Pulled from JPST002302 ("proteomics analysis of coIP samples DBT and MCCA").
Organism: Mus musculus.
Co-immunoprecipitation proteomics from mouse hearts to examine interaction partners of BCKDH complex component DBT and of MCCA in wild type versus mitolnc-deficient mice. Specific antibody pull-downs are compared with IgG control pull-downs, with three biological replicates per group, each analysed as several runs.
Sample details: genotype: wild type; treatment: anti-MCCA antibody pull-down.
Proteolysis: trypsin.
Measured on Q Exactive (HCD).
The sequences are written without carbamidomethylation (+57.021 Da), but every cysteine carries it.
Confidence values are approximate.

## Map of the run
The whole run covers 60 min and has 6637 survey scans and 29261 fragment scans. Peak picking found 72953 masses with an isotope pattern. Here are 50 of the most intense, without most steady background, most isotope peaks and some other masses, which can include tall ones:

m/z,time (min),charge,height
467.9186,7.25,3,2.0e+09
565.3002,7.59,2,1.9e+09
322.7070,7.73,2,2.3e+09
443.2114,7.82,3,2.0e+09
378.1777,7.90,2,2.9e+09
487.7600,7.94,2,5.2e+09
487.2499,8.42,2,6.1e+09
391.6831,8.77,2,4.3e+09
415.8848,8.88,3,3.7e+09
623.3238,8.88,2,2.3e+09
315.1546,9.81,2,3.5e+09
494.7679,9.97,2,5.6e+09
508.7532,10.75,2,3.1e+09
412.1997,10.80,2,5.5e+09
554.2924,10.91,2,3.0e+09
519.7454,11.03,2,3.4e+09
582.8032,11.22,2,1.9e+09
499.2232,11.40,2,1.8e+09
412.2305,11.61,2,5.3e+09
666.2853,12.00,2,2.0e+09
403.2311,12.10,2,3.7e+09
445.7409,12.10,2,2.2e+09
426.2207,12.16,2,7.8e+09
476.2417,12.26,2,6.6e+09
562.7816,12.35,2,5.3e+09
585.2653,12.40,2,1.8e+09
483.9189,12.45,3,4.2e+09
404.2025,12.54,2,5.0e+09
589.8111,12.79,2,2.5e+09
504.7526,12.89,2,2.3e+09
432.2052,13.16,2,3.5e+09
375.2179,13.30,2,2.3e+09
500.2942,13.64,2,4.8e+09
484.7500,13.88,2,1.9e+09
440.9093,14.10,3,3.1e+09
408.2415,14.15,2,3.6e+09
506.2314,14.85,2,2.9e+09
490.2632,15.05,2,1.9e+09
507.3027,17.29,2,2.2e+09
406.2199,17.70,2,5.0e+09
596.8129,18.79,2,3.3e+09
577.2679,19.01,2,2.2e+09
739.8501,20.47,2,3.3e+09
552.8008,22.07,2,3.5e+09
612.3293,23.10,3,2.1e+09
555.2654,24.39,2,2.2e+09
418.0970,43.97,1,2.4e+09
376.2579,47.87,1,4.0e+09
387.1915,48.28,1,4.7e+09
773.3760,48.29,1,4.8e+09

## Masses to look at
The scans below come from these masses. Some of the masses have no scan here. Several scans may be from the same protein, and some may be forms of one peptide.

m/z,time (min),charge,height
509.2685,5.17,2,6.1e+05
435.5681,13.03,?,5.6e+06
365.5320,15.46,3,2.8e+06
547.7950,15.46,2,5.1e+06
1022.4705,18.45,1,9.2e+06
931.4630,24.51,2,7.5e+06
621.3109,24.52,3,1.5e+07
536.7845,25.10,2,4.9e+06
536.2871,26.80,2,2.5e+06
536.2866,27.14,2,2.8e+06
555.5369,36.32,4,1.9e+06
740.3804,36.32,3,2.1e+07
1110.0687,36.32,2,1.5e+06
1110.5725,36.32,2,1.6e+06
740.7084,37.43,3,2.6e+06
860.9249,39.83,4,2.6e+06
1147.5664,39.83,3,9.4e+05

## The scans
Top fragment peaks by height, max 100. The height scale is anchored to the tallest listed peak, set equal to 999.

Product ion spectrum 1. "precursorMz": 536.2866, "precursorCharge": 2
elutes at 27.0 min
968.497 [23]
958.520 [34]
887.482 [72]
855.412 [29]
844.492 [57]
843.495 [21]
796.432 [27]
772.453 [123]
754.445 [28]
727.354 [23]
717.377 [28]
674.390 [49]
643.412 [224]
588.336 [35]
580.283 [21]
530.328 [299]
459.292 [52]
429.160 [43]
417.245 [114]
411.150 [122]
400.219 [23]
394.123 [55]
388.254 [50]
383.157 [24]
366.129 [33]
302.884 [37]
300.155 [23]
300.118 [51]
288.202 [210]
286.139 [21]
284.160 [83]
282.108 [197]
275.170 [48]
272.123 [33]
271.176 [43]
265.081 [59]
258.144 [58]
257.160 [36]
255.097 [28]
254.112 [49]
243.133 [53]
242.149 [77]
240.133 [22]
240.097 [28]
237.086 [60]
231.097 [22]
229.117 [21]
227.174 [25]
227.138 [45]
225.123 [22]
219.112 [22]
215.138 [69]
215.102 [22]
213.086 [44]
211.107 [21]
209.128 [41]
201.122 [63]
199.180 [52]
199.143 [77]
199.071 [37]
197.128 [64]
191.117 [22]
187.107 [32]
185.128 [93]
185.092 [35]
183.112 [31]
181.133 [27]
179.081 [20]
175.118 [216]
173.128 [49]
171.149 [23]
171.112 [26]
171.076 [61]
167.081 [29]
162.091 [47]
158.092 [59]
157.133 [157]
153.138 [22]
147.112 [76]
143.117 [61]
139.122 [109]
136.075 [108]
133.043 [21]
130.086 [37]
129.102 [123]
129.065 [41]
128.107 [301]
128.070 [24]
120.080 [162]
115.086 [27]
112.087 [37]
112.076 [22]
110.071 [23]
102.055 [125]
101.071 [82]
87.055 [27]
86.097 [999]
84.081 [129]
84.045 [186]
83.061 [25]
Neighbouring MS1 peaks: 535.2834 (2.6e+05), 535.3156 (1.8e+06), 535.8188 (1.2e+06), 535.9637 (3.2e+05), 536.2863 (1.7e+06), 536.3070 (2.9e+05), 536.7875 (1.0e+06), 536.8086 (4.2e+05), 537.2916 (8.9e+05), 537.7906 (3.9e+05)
Possible peptides:
* [Acetyl]-AGEELIELR (strong)
From: MISP family member 3 (Misp3, A0A087WQ89)
Annotated peaks:
* 175.118 = y1
* 288.202 = y2
* 417.245 = y3
* 530.328 = y4
* 643.412 = y5
* 772.453 = y6
* 958.520 = y8
* 171.076 = b2
* 300.118 = b3
* 429.160 = b4
* 158.092 = y1-17
* 271.176 = y2-17
* 400.219 = y3-17
* 754.445 = y6-18
* 282.108 = b3-18
* 411.150 = b4-18
* 272.123 = a3
* 199.180 = internal LI-28
* 215.138 = internal EL-28
* 225.123 = internal EL-18
* 227.174 = internal LI
* 243.133 = internal EL
* 84.045 = E-18 immonium
* 86.097 = L/I immonium
* 102.055 = E immonium
* 112.087 = R-17 immonium

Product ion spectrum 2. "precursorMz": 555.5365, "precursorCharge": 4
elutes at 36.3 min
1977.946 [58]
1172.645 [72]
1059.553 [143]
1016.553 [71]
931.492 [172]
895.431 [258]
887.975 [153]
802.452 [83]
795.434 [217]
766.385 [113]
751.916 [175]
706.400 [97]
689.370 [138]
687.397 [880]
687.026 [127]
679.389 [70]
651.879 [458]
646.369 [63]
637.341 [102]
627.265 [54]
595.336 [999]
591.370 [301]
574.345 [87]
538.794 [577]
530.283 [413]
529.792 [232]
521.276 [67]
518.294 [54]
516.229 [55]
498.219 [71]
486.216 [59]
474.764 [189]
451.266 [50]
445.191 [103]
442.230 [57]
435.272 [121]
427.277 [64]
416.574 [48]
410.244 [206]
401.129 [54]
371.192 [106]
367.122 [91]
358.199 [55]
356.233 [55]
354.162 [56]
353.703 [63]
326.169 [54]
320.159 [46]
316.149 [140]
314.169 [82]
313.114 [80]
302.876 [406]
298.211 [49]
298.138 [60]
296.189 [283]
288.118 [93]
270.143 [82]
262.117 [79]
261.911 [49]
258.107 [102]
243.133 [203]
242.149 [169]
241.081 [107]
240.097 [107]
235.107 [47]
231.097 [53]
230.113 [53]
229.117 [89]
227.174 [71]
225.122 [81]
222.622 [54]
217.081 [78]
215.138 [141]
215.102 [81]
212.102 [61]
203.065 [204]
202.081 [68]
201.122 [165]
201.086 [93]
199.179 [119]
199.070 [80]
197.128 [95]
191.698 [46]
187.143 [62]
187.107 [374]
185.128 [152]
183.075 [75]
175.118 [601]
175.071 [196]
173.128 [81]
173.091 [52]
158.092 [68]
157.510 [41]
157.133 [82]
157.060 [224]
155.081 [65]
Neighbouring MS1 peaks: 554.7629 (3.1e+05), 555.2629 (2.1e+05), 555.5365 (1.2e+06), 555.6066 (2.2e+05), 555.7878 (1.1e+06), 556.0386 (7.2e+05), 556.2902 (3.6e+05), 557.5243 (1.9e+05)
Possible peptides:
* SDLEANSEALIQEIDFLRR (very strong)
Annotated peaks:
* 175.118 = y1
* 591.370 = y4
* 296.189 = y4^2
* 706.400 = y5
* 353.703 = y5^2
* 410.244 = y6^2
* 474.764 = y7^2
* 538.794 = y8^2
* 595.336 = y9^2
* 651.879 = y10^2
* 687.397 = y11^2
* 751.916 = y12^2
* 795.434 = y13^2
* 887.975 = y15^2
* 203.065 = b2
* 316.149 = b3
* 445.191 = b4
* 516.229 = b5
* 158.092 = y1-17
* 427.277 = y3-17
* 574.345 = y4-17
* 689.370 = y5-17
* 802.452 = y6-17
* 931.492 = y7-17
* 1059.553 = y8-17
* 529.792 = y8-18^2
* 530.283 = y8-17^2
* 1172.645 = y9-17
* 298.138 = b3-18
* 498.219 = b5-18
* 175.071 = a2
* 157.133 = internal AL-28
* 173.091 = internal EA-28
* 183.075 = internal EA-18
* 185.128 = internal AL
* 199.070 = internal SE-18
* 199.179 = internal LI-28
* 201.086 = internal EA
* 201.122 = internal DL-28
* 202.081 = internal NS
* 215.138 = internal LE-28
* 217.081 = internal SE
* 225.122 = internal LE-18
* 227.174 = internal LI
* 229.117 = internal DL
* 230.113 = internal QE-28
* 240.097 = internal QE-18
* 242.149 = internal IQ
* 243.133 = internal LE
* 258.107 = internal QE
* 288.118 = internal SEA
* 298.211 = internal ALI
* 314.169 = internal LEA
* 371.192 = internal IQE
* 486.216 = internal QEID

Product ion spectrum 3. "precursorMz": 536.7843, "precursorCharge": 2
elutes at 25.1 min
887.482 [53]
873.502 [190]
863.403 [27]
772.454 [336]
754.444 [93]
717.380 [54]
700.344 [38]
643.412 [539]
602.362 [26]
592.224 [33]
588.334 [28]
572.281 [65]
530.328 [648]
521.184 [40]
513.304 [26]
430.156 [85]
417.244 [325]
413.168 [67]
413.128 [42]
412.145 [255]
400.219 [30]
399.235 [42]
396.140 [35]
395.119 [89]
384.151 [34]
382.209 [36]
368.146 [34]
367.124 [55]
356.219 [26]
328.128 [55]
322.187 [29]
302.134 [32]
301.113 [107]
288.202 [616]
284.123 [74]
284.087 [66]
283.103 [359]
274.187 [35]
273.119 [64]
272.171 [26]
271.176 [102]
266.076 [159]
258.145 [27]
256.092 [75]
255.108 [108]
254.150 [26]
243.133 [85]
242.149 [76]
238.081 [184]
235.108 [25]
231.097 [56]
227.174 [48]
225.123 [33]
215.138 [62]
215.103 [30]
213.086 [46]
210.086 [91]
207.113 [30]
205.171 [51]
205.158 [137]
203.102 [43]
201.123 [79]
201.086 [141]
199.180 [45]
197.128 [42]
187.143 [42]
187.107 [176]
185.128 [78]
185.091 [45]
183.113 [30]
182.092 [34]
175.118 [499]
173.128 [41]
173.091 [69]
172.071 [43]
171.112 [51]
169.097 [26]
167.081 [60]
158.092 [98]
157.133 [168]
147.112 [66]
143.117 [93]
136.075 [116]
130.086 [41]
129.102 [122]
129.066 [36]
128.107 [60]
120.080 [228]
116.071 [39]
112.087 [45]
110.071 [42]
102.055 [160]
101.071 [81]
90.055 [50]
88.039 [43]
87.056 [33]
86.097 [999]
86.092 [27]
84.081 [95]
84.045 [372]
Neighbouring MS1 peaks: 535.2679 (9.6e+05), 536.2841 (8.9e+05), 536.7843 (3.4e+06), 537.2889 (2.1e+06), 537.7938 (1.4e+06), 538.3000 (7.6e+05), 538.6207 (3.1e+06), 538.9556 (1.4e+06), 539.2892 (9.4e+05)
Relative to scan 1, this peptide measures about 1.00 Da heavier. The peaks in common include scan 1's y1, y2, y3, y4, y5 and y6. Shifted by that mass: that scan's b2 to 172.071, b3 to 301.113, b4 to 430.156.
Possible peptides:
* [Carbamyl]-AGEELIELR (moderate)
From: MISP family member 3 (Misp3, A0A087WQ89), if the peptide is right
Annotated peaks:
* 175.118 = y1
* 288.202 = y2
* 417.244 = y3
* 530.328 = y4
* 643.412 = y5
* 772.454 = y6
* 172.071 = b2
* 301.113 = b3
* 430.156 = b4
* 158.092 = y1-17
* 271.176 = y2-17
* 399.235 = y3-18
* 400.219 = y3-17
* 513.304 = y4-17
* 754.444 = y6-18
* 283.103 = b3-18
* 412.145 = b4-18
* 87.056 = a1
* 273.119 = a3
* 199.180 = internal LI-28
* 215.138 = internal EL-28
* 225.123 = internal EL-18
* 227.174 = internal LI
* 243.133 = internal EL
* 356.219 = internal ELI
* 84.045 = E-18 immonium
* 86.097 = L/I immonium
* 102.055 = E immonium
* 112.087 = R-17 immonium

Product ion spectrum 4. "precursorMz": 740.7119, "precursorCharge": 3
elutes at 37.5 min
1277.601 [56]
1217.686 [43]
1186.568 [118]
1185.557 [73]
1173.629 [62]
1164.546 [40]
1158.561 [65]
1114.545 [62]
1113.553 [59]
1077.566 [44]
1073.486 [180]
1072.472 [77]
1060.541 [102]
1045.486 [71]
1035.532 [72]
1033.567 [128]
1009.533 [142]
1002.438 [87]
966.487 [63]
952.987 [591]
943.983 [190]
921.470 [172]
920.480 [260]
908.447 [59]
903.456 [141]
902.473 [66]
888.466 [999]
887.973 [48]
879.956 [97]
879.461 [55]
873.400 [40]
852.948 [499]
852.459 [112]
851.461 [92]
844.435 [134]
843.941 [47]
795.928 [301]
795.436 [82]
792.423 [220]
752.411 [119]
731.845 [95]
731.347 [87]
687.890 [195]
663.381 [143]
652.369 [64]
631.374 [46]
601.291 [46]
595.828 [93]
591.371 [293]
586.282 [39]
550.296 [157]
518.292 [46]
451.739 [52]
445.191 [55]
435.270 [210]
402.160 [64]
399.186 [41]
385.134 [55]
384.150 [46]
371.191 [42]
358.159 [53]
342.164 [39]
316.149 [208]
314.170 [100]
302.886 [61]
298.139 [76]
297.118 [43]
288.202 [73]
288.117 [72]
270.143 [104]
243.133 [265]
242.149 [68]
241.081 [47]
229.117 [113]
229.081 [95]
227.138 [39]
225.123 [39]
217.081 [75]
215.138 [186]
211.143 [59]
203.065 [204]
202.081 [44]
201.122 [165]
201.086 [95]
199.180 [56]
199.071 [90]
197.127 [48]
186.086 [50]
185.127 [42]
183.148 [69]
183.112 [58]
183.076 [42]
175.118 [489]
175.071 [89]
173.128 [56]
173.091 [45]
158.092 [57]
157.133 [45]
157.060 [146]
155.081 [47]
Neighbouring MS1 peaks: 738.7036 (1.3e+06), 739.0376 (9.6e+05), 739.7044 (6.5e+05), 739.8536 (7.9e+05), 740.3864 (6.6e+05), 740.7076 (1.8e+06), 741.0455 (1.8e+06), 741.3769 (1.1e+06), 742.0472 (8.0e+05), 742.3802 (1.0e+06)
Compared with scan 2, this peptide measures about 1.00 Da heavier. Recurring here: scan 2's b2, b3, b4, y1 and y4. Shifted by that mass, divided by the ion's charge: that scan's y9^2 to 595.828, y10^2 to 652.369, y11^2 to 687.890, y12^2 to 752.411, y13^2 to 795.928.
Possible peptides:
* SDLEANSEALIQ[Deamidated]EIDFLRR (strong)
Annotated peaks:
* 175.118 = y1
* 591.371 = y4
* 1077.566 = y8
* 595.828 = y9^2
* 652.369 = y10^2
* 687.890 = y11^2
* 752.411 = y12^2
* 795.928 = y13^2
* 852.948 = y14^2
* 888.466 = y15^2
* 952.987 = y16^2
* 1009.533 = y17^2
* 203.065 = b2
* 316.149 = b3
* 445.191 = b4
* 158.092 = y1-17
* 1060.541 = y8-17
* 1173.629 = y9-17
* 843.941 = y14-18^2
* 844.435 = y14-17^2
* 879.461 = y15-18^2
* 879.956 = y15-17^2
* 943.983 = y16-18^2
* 298.139 = b3-18
* 175.071 = a2
* 157.133 = internal AL-28
* 173.091 = internal EA-28
* 183.076 = internal EA-18
* 185.127 = internal AL
* 186.086 = internal AN
* 199.071 = internal SE-18
* 201.086 = internal EA
* 201.122 = internal DL-28
* 202.081 = internal NS
* 215.138 = internal LE-28
* 217.081 = internal SE
* 225.123 = internal LE-18
* 229.117 = internal DL
* 243.133 = internal LE
* 288.117 = internal SEA
* 314.170 = internal LEA
* 358.159 = internal DLE
* 402.160 = internal EANS

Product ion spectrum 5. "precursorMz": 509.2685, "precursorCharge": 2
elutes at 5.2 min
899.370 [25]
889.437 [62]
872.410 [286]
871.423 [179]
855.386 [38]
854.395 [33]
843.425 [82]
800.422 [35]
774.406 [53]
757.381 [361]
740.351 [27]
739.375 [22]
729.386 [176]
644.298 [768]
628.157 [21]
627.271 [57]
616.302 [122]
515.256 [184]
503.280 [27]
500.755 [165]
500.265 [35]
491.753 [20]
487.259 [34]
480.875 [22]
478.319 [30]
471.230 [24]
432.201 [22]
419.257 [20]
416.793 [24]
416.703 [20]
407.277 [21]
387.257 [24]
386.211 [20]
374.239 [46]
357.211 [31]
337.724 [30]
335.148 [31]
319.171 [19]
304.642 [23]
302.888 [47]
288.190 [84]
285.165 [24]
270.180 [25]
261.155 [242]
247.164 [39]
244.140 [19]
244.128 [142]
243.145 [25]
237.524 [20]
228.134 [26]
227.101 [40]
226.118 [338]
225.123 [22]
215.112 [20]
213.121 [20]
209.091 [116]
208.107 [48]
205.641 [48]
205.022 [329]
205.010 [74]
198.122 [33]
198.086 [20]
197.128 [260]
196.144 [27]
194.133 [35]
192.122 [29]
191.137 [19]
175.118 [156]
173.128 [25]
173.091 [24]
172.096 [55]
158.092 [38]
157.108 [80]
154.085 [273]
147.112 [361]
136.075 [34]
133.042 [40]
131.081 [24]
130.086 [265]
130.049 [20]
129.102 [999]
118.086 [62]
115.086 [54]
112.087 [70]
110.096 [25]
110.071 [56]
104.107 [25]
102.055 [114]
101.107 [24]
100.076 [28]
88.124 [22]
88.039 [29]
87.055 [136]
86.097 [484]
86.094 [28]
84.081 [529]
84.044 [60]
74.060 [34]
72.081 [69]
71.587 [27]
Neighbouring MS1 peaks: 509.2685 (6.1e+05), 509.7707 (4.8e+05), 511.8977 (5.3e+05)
Possible peptides:
* RQTEELNK (very strong)
Annotated peaks:
* 147.112 = y1
* 261.155 = y2
* 374.239 = y3
* 503.280 = y4
* 285.165 = b2
* 386.211 = b3
* 515.256 = b4
* 644.298 = b5
* 757.381 = b6
* 871.423 = b7
* 129.102 = y1-18
* 130.086 = y1-17
* 243.145 = y2-18
* 244.128 = y2-17
* 357.211 = y3-17
* 843.425 = y7-18
* 627.271 = b5-17
* 739.375 = b6-18
* 740.351 = b6-17
* 854.395 = b7-17
* 487.259 = a4
* 616.302 = a5
* 729.386 = a6
* 500.265 = precursor-18^2
* 500.755 = precursor-17^2
* 74.060 = T immonium
* 84.044 = E-18 immonium
* 84.081 = K-17 immonium
* 86.097 = L/I immonium
* 87.055 = N immonium
* 101.107 = K immonium
* 102.055 = E immonium
* 112.087 = R-17 immonium

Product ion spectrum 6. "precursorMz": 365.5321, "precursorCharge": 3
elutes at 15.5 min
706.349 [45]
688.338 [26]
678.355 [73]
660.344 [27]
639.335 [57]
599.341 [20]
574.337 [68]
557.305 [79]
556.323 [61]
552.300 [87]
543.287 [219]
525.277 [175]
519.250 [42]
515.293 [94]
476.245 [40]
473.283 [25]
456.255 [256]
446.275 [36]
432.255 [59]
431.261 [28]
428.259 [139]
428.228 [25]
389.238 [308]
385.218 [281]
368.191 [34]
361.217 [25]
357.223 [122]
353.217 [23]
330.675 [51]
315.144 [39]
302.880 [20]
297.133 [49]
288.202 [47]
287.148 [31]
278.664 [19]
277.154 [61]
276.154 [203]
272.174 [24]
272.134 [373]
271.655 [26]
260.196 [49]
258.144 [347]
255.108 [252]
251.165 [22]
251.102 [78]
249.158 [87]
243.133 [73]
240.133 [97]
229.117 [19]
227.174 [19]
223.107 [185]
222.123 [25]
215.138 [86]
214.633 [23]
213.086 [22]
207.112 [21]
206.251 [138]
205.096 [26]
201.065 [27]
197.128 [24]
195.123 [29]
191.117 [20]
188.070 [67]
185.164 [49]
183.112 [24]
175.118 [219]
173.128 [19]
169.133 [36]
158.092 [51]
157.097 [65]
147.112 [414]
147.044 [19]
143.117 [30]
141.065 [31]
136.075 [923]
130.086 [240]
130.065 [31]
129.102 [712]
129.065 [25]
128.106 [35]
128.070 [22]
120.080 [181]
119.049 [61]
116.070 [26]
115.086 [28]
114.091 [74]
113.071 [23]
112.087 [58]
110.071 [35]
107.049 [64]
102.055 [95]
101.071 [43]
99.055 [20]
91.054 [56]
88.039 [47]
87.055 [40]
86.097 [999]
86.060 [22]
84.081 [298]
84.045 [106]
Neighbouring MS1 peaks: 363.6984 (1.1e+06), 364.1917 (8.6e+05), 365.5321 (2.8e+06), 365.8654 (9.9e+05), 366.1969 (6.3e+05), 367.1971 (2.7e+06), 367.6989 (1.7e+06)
Possible peptides:
* DRLASYLEK (very strong)
Annotated peaks:
* 147.112 = y1
* 276.154 = y2
* 389.238 = y3
* 195.123 = y3^2
* 552.300 = y4
* 639.335 = y5
* 272.134 = b2
* 385.218 = b3
* 456.255 = b4
* 543.287 = b5
* 706.349 = b6
* 129.102 = y1-18
* 130.086 = y1-17
* 258.144 = y2-18
* 255.108 = b2-17
* 368.191 = b3-17
* 525.277 = b5-18
* 688.338 = b6-18
* 88.039 = a1
* 357.223 = a3
* 428.259 = a4
* 515.293 = a5
* 678.355 = a6
* 215.138 = internal LE-28
* 223.107 = internal SY-28
* 243.133 = internal LE
* 249.158 = internal YL-28
* 251.102 = internal SY
* 277.154 = internal YL
* 84.045 = E-18 immonium
* 84.081 = K-17 immonium
* 86.097 = L/I immonium
* 102.055 = E immonium
* 112.087 = R-17 immonium
* 136.075 = Y immonium

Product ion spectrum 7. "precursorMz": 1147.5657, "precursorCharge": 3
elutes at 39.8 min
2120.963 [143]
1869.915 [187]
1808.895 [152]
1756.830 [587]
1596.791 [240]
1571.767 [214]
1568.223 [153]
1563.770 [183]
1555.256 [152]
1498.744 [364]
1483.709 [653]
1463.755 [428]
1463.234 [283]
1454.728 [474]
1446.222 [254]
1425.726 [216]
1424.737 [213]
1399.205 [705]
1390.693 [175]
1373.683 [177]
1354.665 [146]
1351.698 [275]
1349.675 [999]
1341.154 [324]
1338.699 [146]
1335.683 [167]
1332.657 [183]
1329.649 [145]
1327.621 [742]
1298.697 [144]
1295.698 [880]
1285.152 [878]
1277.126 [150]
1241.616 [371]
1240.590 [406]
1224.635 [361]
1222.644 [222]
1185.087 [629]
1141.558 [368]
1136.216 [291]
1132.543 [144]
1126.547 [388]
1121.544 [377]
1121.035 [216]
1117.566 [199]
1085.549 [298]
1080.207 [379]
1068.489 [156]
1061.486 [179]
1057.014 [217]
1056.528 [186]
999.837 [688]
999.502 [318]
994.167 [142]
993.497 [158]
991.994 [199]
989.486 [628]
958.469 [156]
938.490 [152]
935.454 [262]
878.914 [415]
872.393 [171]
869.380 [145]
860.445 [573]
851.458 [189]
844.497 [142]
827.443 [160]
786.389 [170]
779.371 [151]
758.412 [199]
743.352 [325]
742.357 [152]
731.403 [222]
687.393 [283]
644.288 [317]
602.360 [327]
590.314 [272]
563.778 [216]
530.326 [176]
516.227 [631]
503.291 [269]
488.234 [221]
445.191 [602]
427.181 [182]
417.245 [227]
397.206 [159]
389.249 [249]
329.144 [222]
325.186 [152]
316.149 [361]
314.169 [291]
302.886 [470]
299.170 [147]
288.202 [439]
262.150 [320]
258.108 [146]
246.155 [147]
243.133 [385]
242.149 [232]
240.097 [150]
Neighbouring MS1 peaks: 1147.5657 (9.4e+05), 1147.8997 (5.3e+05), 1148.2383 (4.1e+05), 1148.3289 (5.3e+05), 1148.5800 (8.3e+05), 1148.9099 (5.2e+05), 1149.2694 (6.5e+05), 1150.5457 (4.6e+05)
Possible peptides:
* SDLEAQVESLKEELICLK[Formyl]SNHEEEVNTLR (strong)
Annotated peaks:
* 288.202 = y2
* 389.249 = y3
* 503.291 = y4
* 602.360 = y5
* 731.403 = y6
* 860.445 = y7
* 989.486 = y8
* 1126.547 = y9
* 563.778 = y9^2
* 1240.590 = y10
* 1327.621 = y11
* 1483.709 = y12
* 742.357 = y12^2
* 1596.791 = y13
* 1756.830 = y14
* 878.914 = y14^2
* 1869.915 = y15
* 935.454 = y15^2
* 991.994 = y16^2
* 1056.528 = y17^2
* 1121.035 = y18^2
* 1185.087 = y19^2
* 1241.616 = y20^2
* 1285.152 = y21^2
* 1349.675 = y22^2
* 1399.205 = y23^2
* 1463.234 = y24^2
* 1498.744 = y25^2
* 1080.207 = y27^3
* 316.149 = b3
* 445.191 = b4
* 516.227 = b5
* 644.288 = b6
* 743.352 = b7
* 872.393 = b8
* 1329.649 = b12
* 1571.767 = b14
* 786.389 = b14^2
* 1341.154 = y22-17^2
* 1390.693 = y23-17^2
* 1454.728 = y24-17^2
* 427.181 = b4-18
* 1568.223 = b27-18^2
* 488.234 = a5
* 1141.558 = precursor-18^3
* 243.133 = internal LE
* 299.170 = internal AQV
* 314.169 = internal LEA
* 329.144 = internal EAQ
* 1121.544 = y18^2 M+1

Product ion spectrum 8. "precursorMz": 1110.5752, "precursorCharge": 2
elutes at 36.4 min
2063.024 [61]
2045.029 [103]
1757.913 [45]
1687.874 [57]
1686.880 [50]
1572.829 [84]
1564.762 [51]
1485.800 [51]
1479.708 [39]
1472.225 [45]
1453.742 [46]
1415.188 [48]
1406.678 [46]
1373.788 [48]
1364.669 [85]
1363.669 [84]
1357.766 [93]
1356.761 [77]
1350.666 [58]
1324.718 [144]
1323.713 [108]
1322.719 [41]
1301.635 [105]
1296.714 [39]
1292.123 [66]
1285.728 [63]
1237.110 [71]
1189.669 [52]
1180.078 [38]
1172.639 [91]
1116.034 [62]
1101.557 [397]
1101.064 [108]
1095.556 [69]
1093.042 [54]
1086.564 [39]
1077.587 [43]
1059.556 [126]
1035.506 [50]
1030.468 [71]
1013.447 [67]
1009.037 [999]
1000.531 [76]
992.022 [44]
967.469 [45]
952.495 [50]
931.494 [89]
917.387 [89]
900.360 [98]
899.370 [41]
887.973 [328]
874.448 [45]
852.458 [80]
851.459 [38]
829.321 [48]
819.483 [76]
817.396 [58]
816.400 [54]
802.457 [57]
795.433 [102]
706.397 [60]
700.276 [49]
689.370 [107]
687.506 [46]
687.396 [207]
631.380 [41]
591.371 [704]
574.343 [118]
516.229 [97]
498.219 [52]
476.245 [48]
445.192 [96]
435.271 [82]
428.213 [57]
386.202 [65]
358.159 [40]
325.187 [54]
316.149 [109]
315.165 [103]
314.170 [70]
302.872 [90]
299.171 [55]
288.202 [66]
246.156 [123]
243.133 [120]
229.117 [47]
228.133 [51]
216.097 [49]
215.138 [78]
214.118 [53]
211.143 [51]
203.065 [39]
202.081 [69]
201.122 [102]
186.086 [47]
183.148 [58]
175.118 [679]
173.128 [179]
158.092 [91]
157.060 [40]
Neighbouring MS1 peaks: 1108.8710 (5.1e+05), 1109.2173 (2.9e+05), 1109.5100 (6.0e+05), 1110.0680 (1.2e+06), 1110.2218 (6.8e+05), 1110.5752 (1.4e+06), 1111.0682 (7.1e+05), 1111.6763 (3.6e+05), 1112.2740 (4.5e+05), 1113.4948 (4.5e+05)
Possible peptides:
* SDLEANSEALIQEIDFLRR isolated at M+1 (very strong)
Annotated peaks:
* 175.118 = y1
* 591.371 = y4
* 706.397 = y5
* 819.483 = y6
* 1189.669 = y9
* 1373.788 = y11
* 687.396 = y11^2
* 795.433 = y13^2
* 852.458 = y14^2
* 887.973 = y15^2
* 952.495 = y16^2
* 1009.037 = y17^2
* 203.065 = b2
* 316.149 = b3
* 445.192 = b4
* 516.229 = b5
* 917.387 = b9
* 1030.468 = b10
* 2045.029 = b18
* 158.092 = y1-17
* 574.343 = y4-17
* 689.370 = y5-17
* 802.457 = y6-17
* 931.494 = y7-17
* 1059.556 = y8-17
* 1172.639 = y9-17
* 1285.728 = y10-17
* 1356.761 = y11-17
* 1485.800 = y12-17
* 1572.829 = y13-17
* 1686.880 = y14-17
* 1757.913 = y15-17
* 1000.531 = y17-17^2
* 498.219 = b5-18
* 700.276 = b7-17
* 829.321 = b8-17
* 899.370 = b9-18
* 900.360 = b9-17
* 1013.447 = b10-17
* 1101.064 = precursor-18^2
* 1101.557 = precursor-17^2
* 186.086 = internal AN
* 201.122 = internal DL-28
* 202.081 = internal NS
* 215.138 = internal LE-28
* 229.117 = internal DL
* 243.133 = internal LE
* 314.170 = internal LEA
* 358.159 = internal DLE
* 428.213 = internal LEAN
* 1357.766 = y11-17 M+1
* 1687.874 = y14-17 M+1

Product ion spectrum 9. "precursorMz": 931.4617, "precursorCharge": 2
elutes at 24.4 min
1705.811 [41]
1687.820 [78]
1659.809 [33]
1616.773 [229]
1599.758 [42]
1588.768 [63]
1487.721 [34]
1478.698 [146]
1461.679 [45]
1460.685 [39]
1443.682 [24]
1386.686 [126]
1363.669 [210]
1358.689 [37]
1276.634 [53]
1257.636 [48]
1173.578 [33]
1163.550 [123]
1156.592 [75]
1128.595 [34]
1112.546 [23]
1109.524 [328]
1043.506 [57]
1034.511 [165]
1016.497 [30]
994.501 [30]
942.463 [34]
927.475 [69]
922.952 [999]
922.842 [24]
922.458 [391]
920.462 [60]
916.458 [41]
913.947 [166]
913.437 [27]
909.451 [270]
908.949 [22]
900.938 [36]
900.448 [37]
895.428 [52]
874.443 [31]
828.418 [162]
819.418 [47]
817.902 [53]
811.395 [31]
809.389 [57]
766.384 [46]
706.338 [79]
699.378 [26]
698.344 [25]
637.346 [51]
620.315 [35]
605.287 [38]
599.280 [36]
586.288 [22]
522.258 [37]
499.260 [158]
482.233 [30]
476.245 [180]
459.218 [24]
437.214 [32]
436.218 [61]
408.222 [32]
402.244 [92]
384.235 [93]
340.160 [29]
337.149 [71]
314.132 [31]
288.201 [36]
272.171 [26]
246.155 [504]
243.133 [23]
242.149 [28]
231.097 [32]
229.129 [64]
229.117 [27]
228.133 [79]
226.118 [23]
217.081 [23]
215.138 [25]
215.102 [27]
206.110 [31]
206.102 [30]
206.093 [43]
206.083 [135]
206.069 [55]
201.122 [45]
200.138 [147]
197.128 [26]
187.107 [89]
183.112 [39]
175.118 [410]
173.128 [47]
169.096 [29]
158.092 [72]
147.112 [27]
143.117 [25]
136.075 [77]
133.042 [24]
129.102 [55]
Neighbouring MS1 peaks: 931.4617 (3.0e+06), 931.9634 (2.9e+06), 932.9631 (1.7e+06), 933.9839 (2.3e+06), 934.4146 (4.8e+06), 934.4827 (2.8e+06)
Possible peptides:
* NLRDSLENTLTETEAR (very strong)
Annotated peaks:
* 175.118 = y1
* 246.155 = y2
* 476.245 = y4
* 605.287 = y5
* 706.338 = y6
* 819.418 = y7
* 920.462 = y8
* 1034.511 = y9
* 1163.550 = y10
* 1276.634 = y11
* 1363.669 = y12
* 1478.698 = y13
* 817.902 = y14^2
* 874.443 = y15^2
* 228.133 = b2
* 384.235 = b3
* 499.260 = b4
* 586.288 = b5
* 699.378 = b6
* 828.418 = b7
* 942.463 = b8
* 1043.506 = b9
* 522.258 = b9^2
* 1156.592 = b10
* 1257.636 = b11
* 1386.686 = b12
* 1487.721 = b13
* 1616.773 = b14
* 1687.820 = b15
* 158.092 = y1-17
* 229.129 = y2-17
* 459.218 = y4-17
* 1016.497 = y9-18
* 1460.685 = y13-18
* 1461.679 = y13-17
* 809.389 = y14-17^2
* 482.233 = b4-17
* 811.395 = b7-17
* 620.315 = b11-18^2
* 1599.758 = b14-17
* 200.138 = a2
* 1128.595 = a10
* 1358.689 = a12
* 1588.768 = a14
* 1659.809 = a15
* 922.458 = precursor-18^2
* 922.952 = precursor-17^2
* 173.128 = internal SL-28
* 183.112 = internal SL-18
* 197.128 = internal TL-18
* 201.122 = internal SL
* 215.138 = internal TL
* 231.097 = internal TE
* 243.133 = internal LE

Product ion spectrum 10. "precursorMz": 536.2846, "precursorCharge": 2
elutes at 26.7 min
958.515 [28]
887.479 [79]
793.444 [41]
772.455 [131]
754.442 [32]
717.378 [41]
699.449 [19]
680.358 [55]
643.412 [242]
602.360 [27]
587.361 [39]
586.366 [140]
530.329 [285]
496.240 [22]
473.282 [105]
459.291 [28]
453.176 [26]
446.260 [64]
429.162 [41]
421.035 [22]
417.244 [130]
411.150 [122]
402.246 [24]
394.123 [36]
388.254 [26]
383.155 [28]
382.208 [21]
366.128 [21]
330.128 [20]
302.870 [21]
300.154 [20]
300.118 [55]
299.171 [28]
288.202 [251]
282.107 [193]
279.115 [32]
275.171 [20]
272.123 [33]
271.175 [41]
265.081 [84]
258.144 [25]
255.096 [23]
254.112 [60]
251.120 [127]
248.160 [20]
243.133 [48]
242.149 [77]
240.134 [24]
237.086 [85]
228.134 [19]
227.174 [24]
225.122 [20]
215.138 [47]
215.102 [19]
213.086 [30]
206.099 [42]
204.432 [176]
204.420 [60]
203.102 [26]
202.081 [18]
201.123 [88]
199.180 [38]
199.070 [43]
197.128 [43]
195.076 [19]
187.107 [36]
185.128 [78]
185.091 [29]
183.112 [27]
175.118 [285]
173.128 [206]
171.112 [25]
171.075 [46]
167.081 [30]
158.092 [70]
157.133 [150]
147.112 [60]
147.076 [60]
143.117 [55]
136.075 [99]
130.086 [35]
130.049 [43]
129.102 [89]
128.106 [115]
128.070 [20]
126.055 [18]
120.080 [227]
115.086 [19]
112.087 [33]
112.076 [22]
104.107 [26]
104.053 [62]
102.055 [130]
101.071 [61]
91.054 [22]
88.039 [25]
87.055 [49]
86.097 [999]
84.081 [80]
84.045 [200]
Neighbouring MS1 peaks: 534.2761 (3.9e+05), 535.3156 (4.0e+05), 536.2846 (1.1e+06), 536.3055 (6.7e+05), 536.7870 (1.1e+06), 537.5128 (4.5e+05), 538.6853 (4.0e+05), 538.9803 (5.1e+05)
Same precursor as scan 1 and at about the same time. The peaks in common include scan 1's b4, y1, y2, y3, y4, y5, y6 and y8.
Possible peptides:
* [Acetyl]-AGEELIELR (strong)
From: MISP family member 3 (Misp3, A0A087WQ89)
Annotated peaks:
* 175.118 = y1
* 288.202 = y2
* 417.244 = y3
* 530.329 = y4
* 643.412 = y5
* 772.455 = y6
* 958.515 = y8
* 171.075 = b2
* 300.118 = b3
* 429.162 = b4
* 158.092 = y1-17
* 271.175 = y2-17
* 754.442 = y6-18
* 282.107 = b3-18
* 411.150 = b4-18
* 272.123 = a3
* 199.180 = internal LI-28
* 215.138 = internal EL-28
* 225.122 = internal EL-18
* 227.174 = internal LI
* 243.133 = internal EL
* 84.045 = E-18 immonium
* 86.097 = L/I immonium
* 102.055 = E immonium
* 112.087 = R-17 immonium

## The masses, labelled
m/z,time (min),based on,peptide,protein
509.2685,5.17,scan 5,RQTEELNK,-
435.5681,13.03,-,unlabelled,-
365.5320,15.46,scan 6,DRLASYLEK,-
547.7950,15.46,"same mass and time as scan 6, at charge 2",DRLASYLEK,-
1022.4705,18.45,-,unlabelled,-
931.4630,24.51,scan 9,NLRDSLENTLTETEAR,-
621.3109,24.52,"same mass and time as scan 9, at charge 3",NLRDSLENTLTETEAR,-
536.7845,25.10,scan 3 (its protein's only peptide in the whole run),[Carbamyl]-AGEELIELR (uncertain),"Misp3, if the peptide is right (rests on one peptide)"
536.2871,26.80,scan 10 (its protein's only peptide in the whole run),[Acetyl]-AGEELIELR,Misp3 (rests on one peptide)
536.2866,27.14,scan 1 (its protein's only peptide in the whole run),[Acetyl]-AGEELIELR,Misp3 (rests on one peptide)
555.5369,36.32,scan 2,SDLEANSEALIQEIDFLRR,-
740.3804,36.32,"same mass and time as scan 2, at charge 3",SDLEANSEALIQEIDFLRR,-
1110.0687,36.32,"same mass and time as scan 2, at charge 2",SDLEANSEALIQEIDFLRR,-
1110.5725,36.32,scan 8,SDLEANSEALIQEIDFLRR isolated at M+1,-
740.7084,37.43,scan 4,SDLEANSEALIQ[Deamidated]EIDFLRR,-
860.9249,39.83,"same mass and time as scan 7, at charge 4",SDLEAQVESLKEELICLK[Formyl]SNHEEEVNTLR,-
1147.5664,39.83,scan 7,SDLEAQVESLKEELICLK[Formyl]SNHEEEVNTLR,-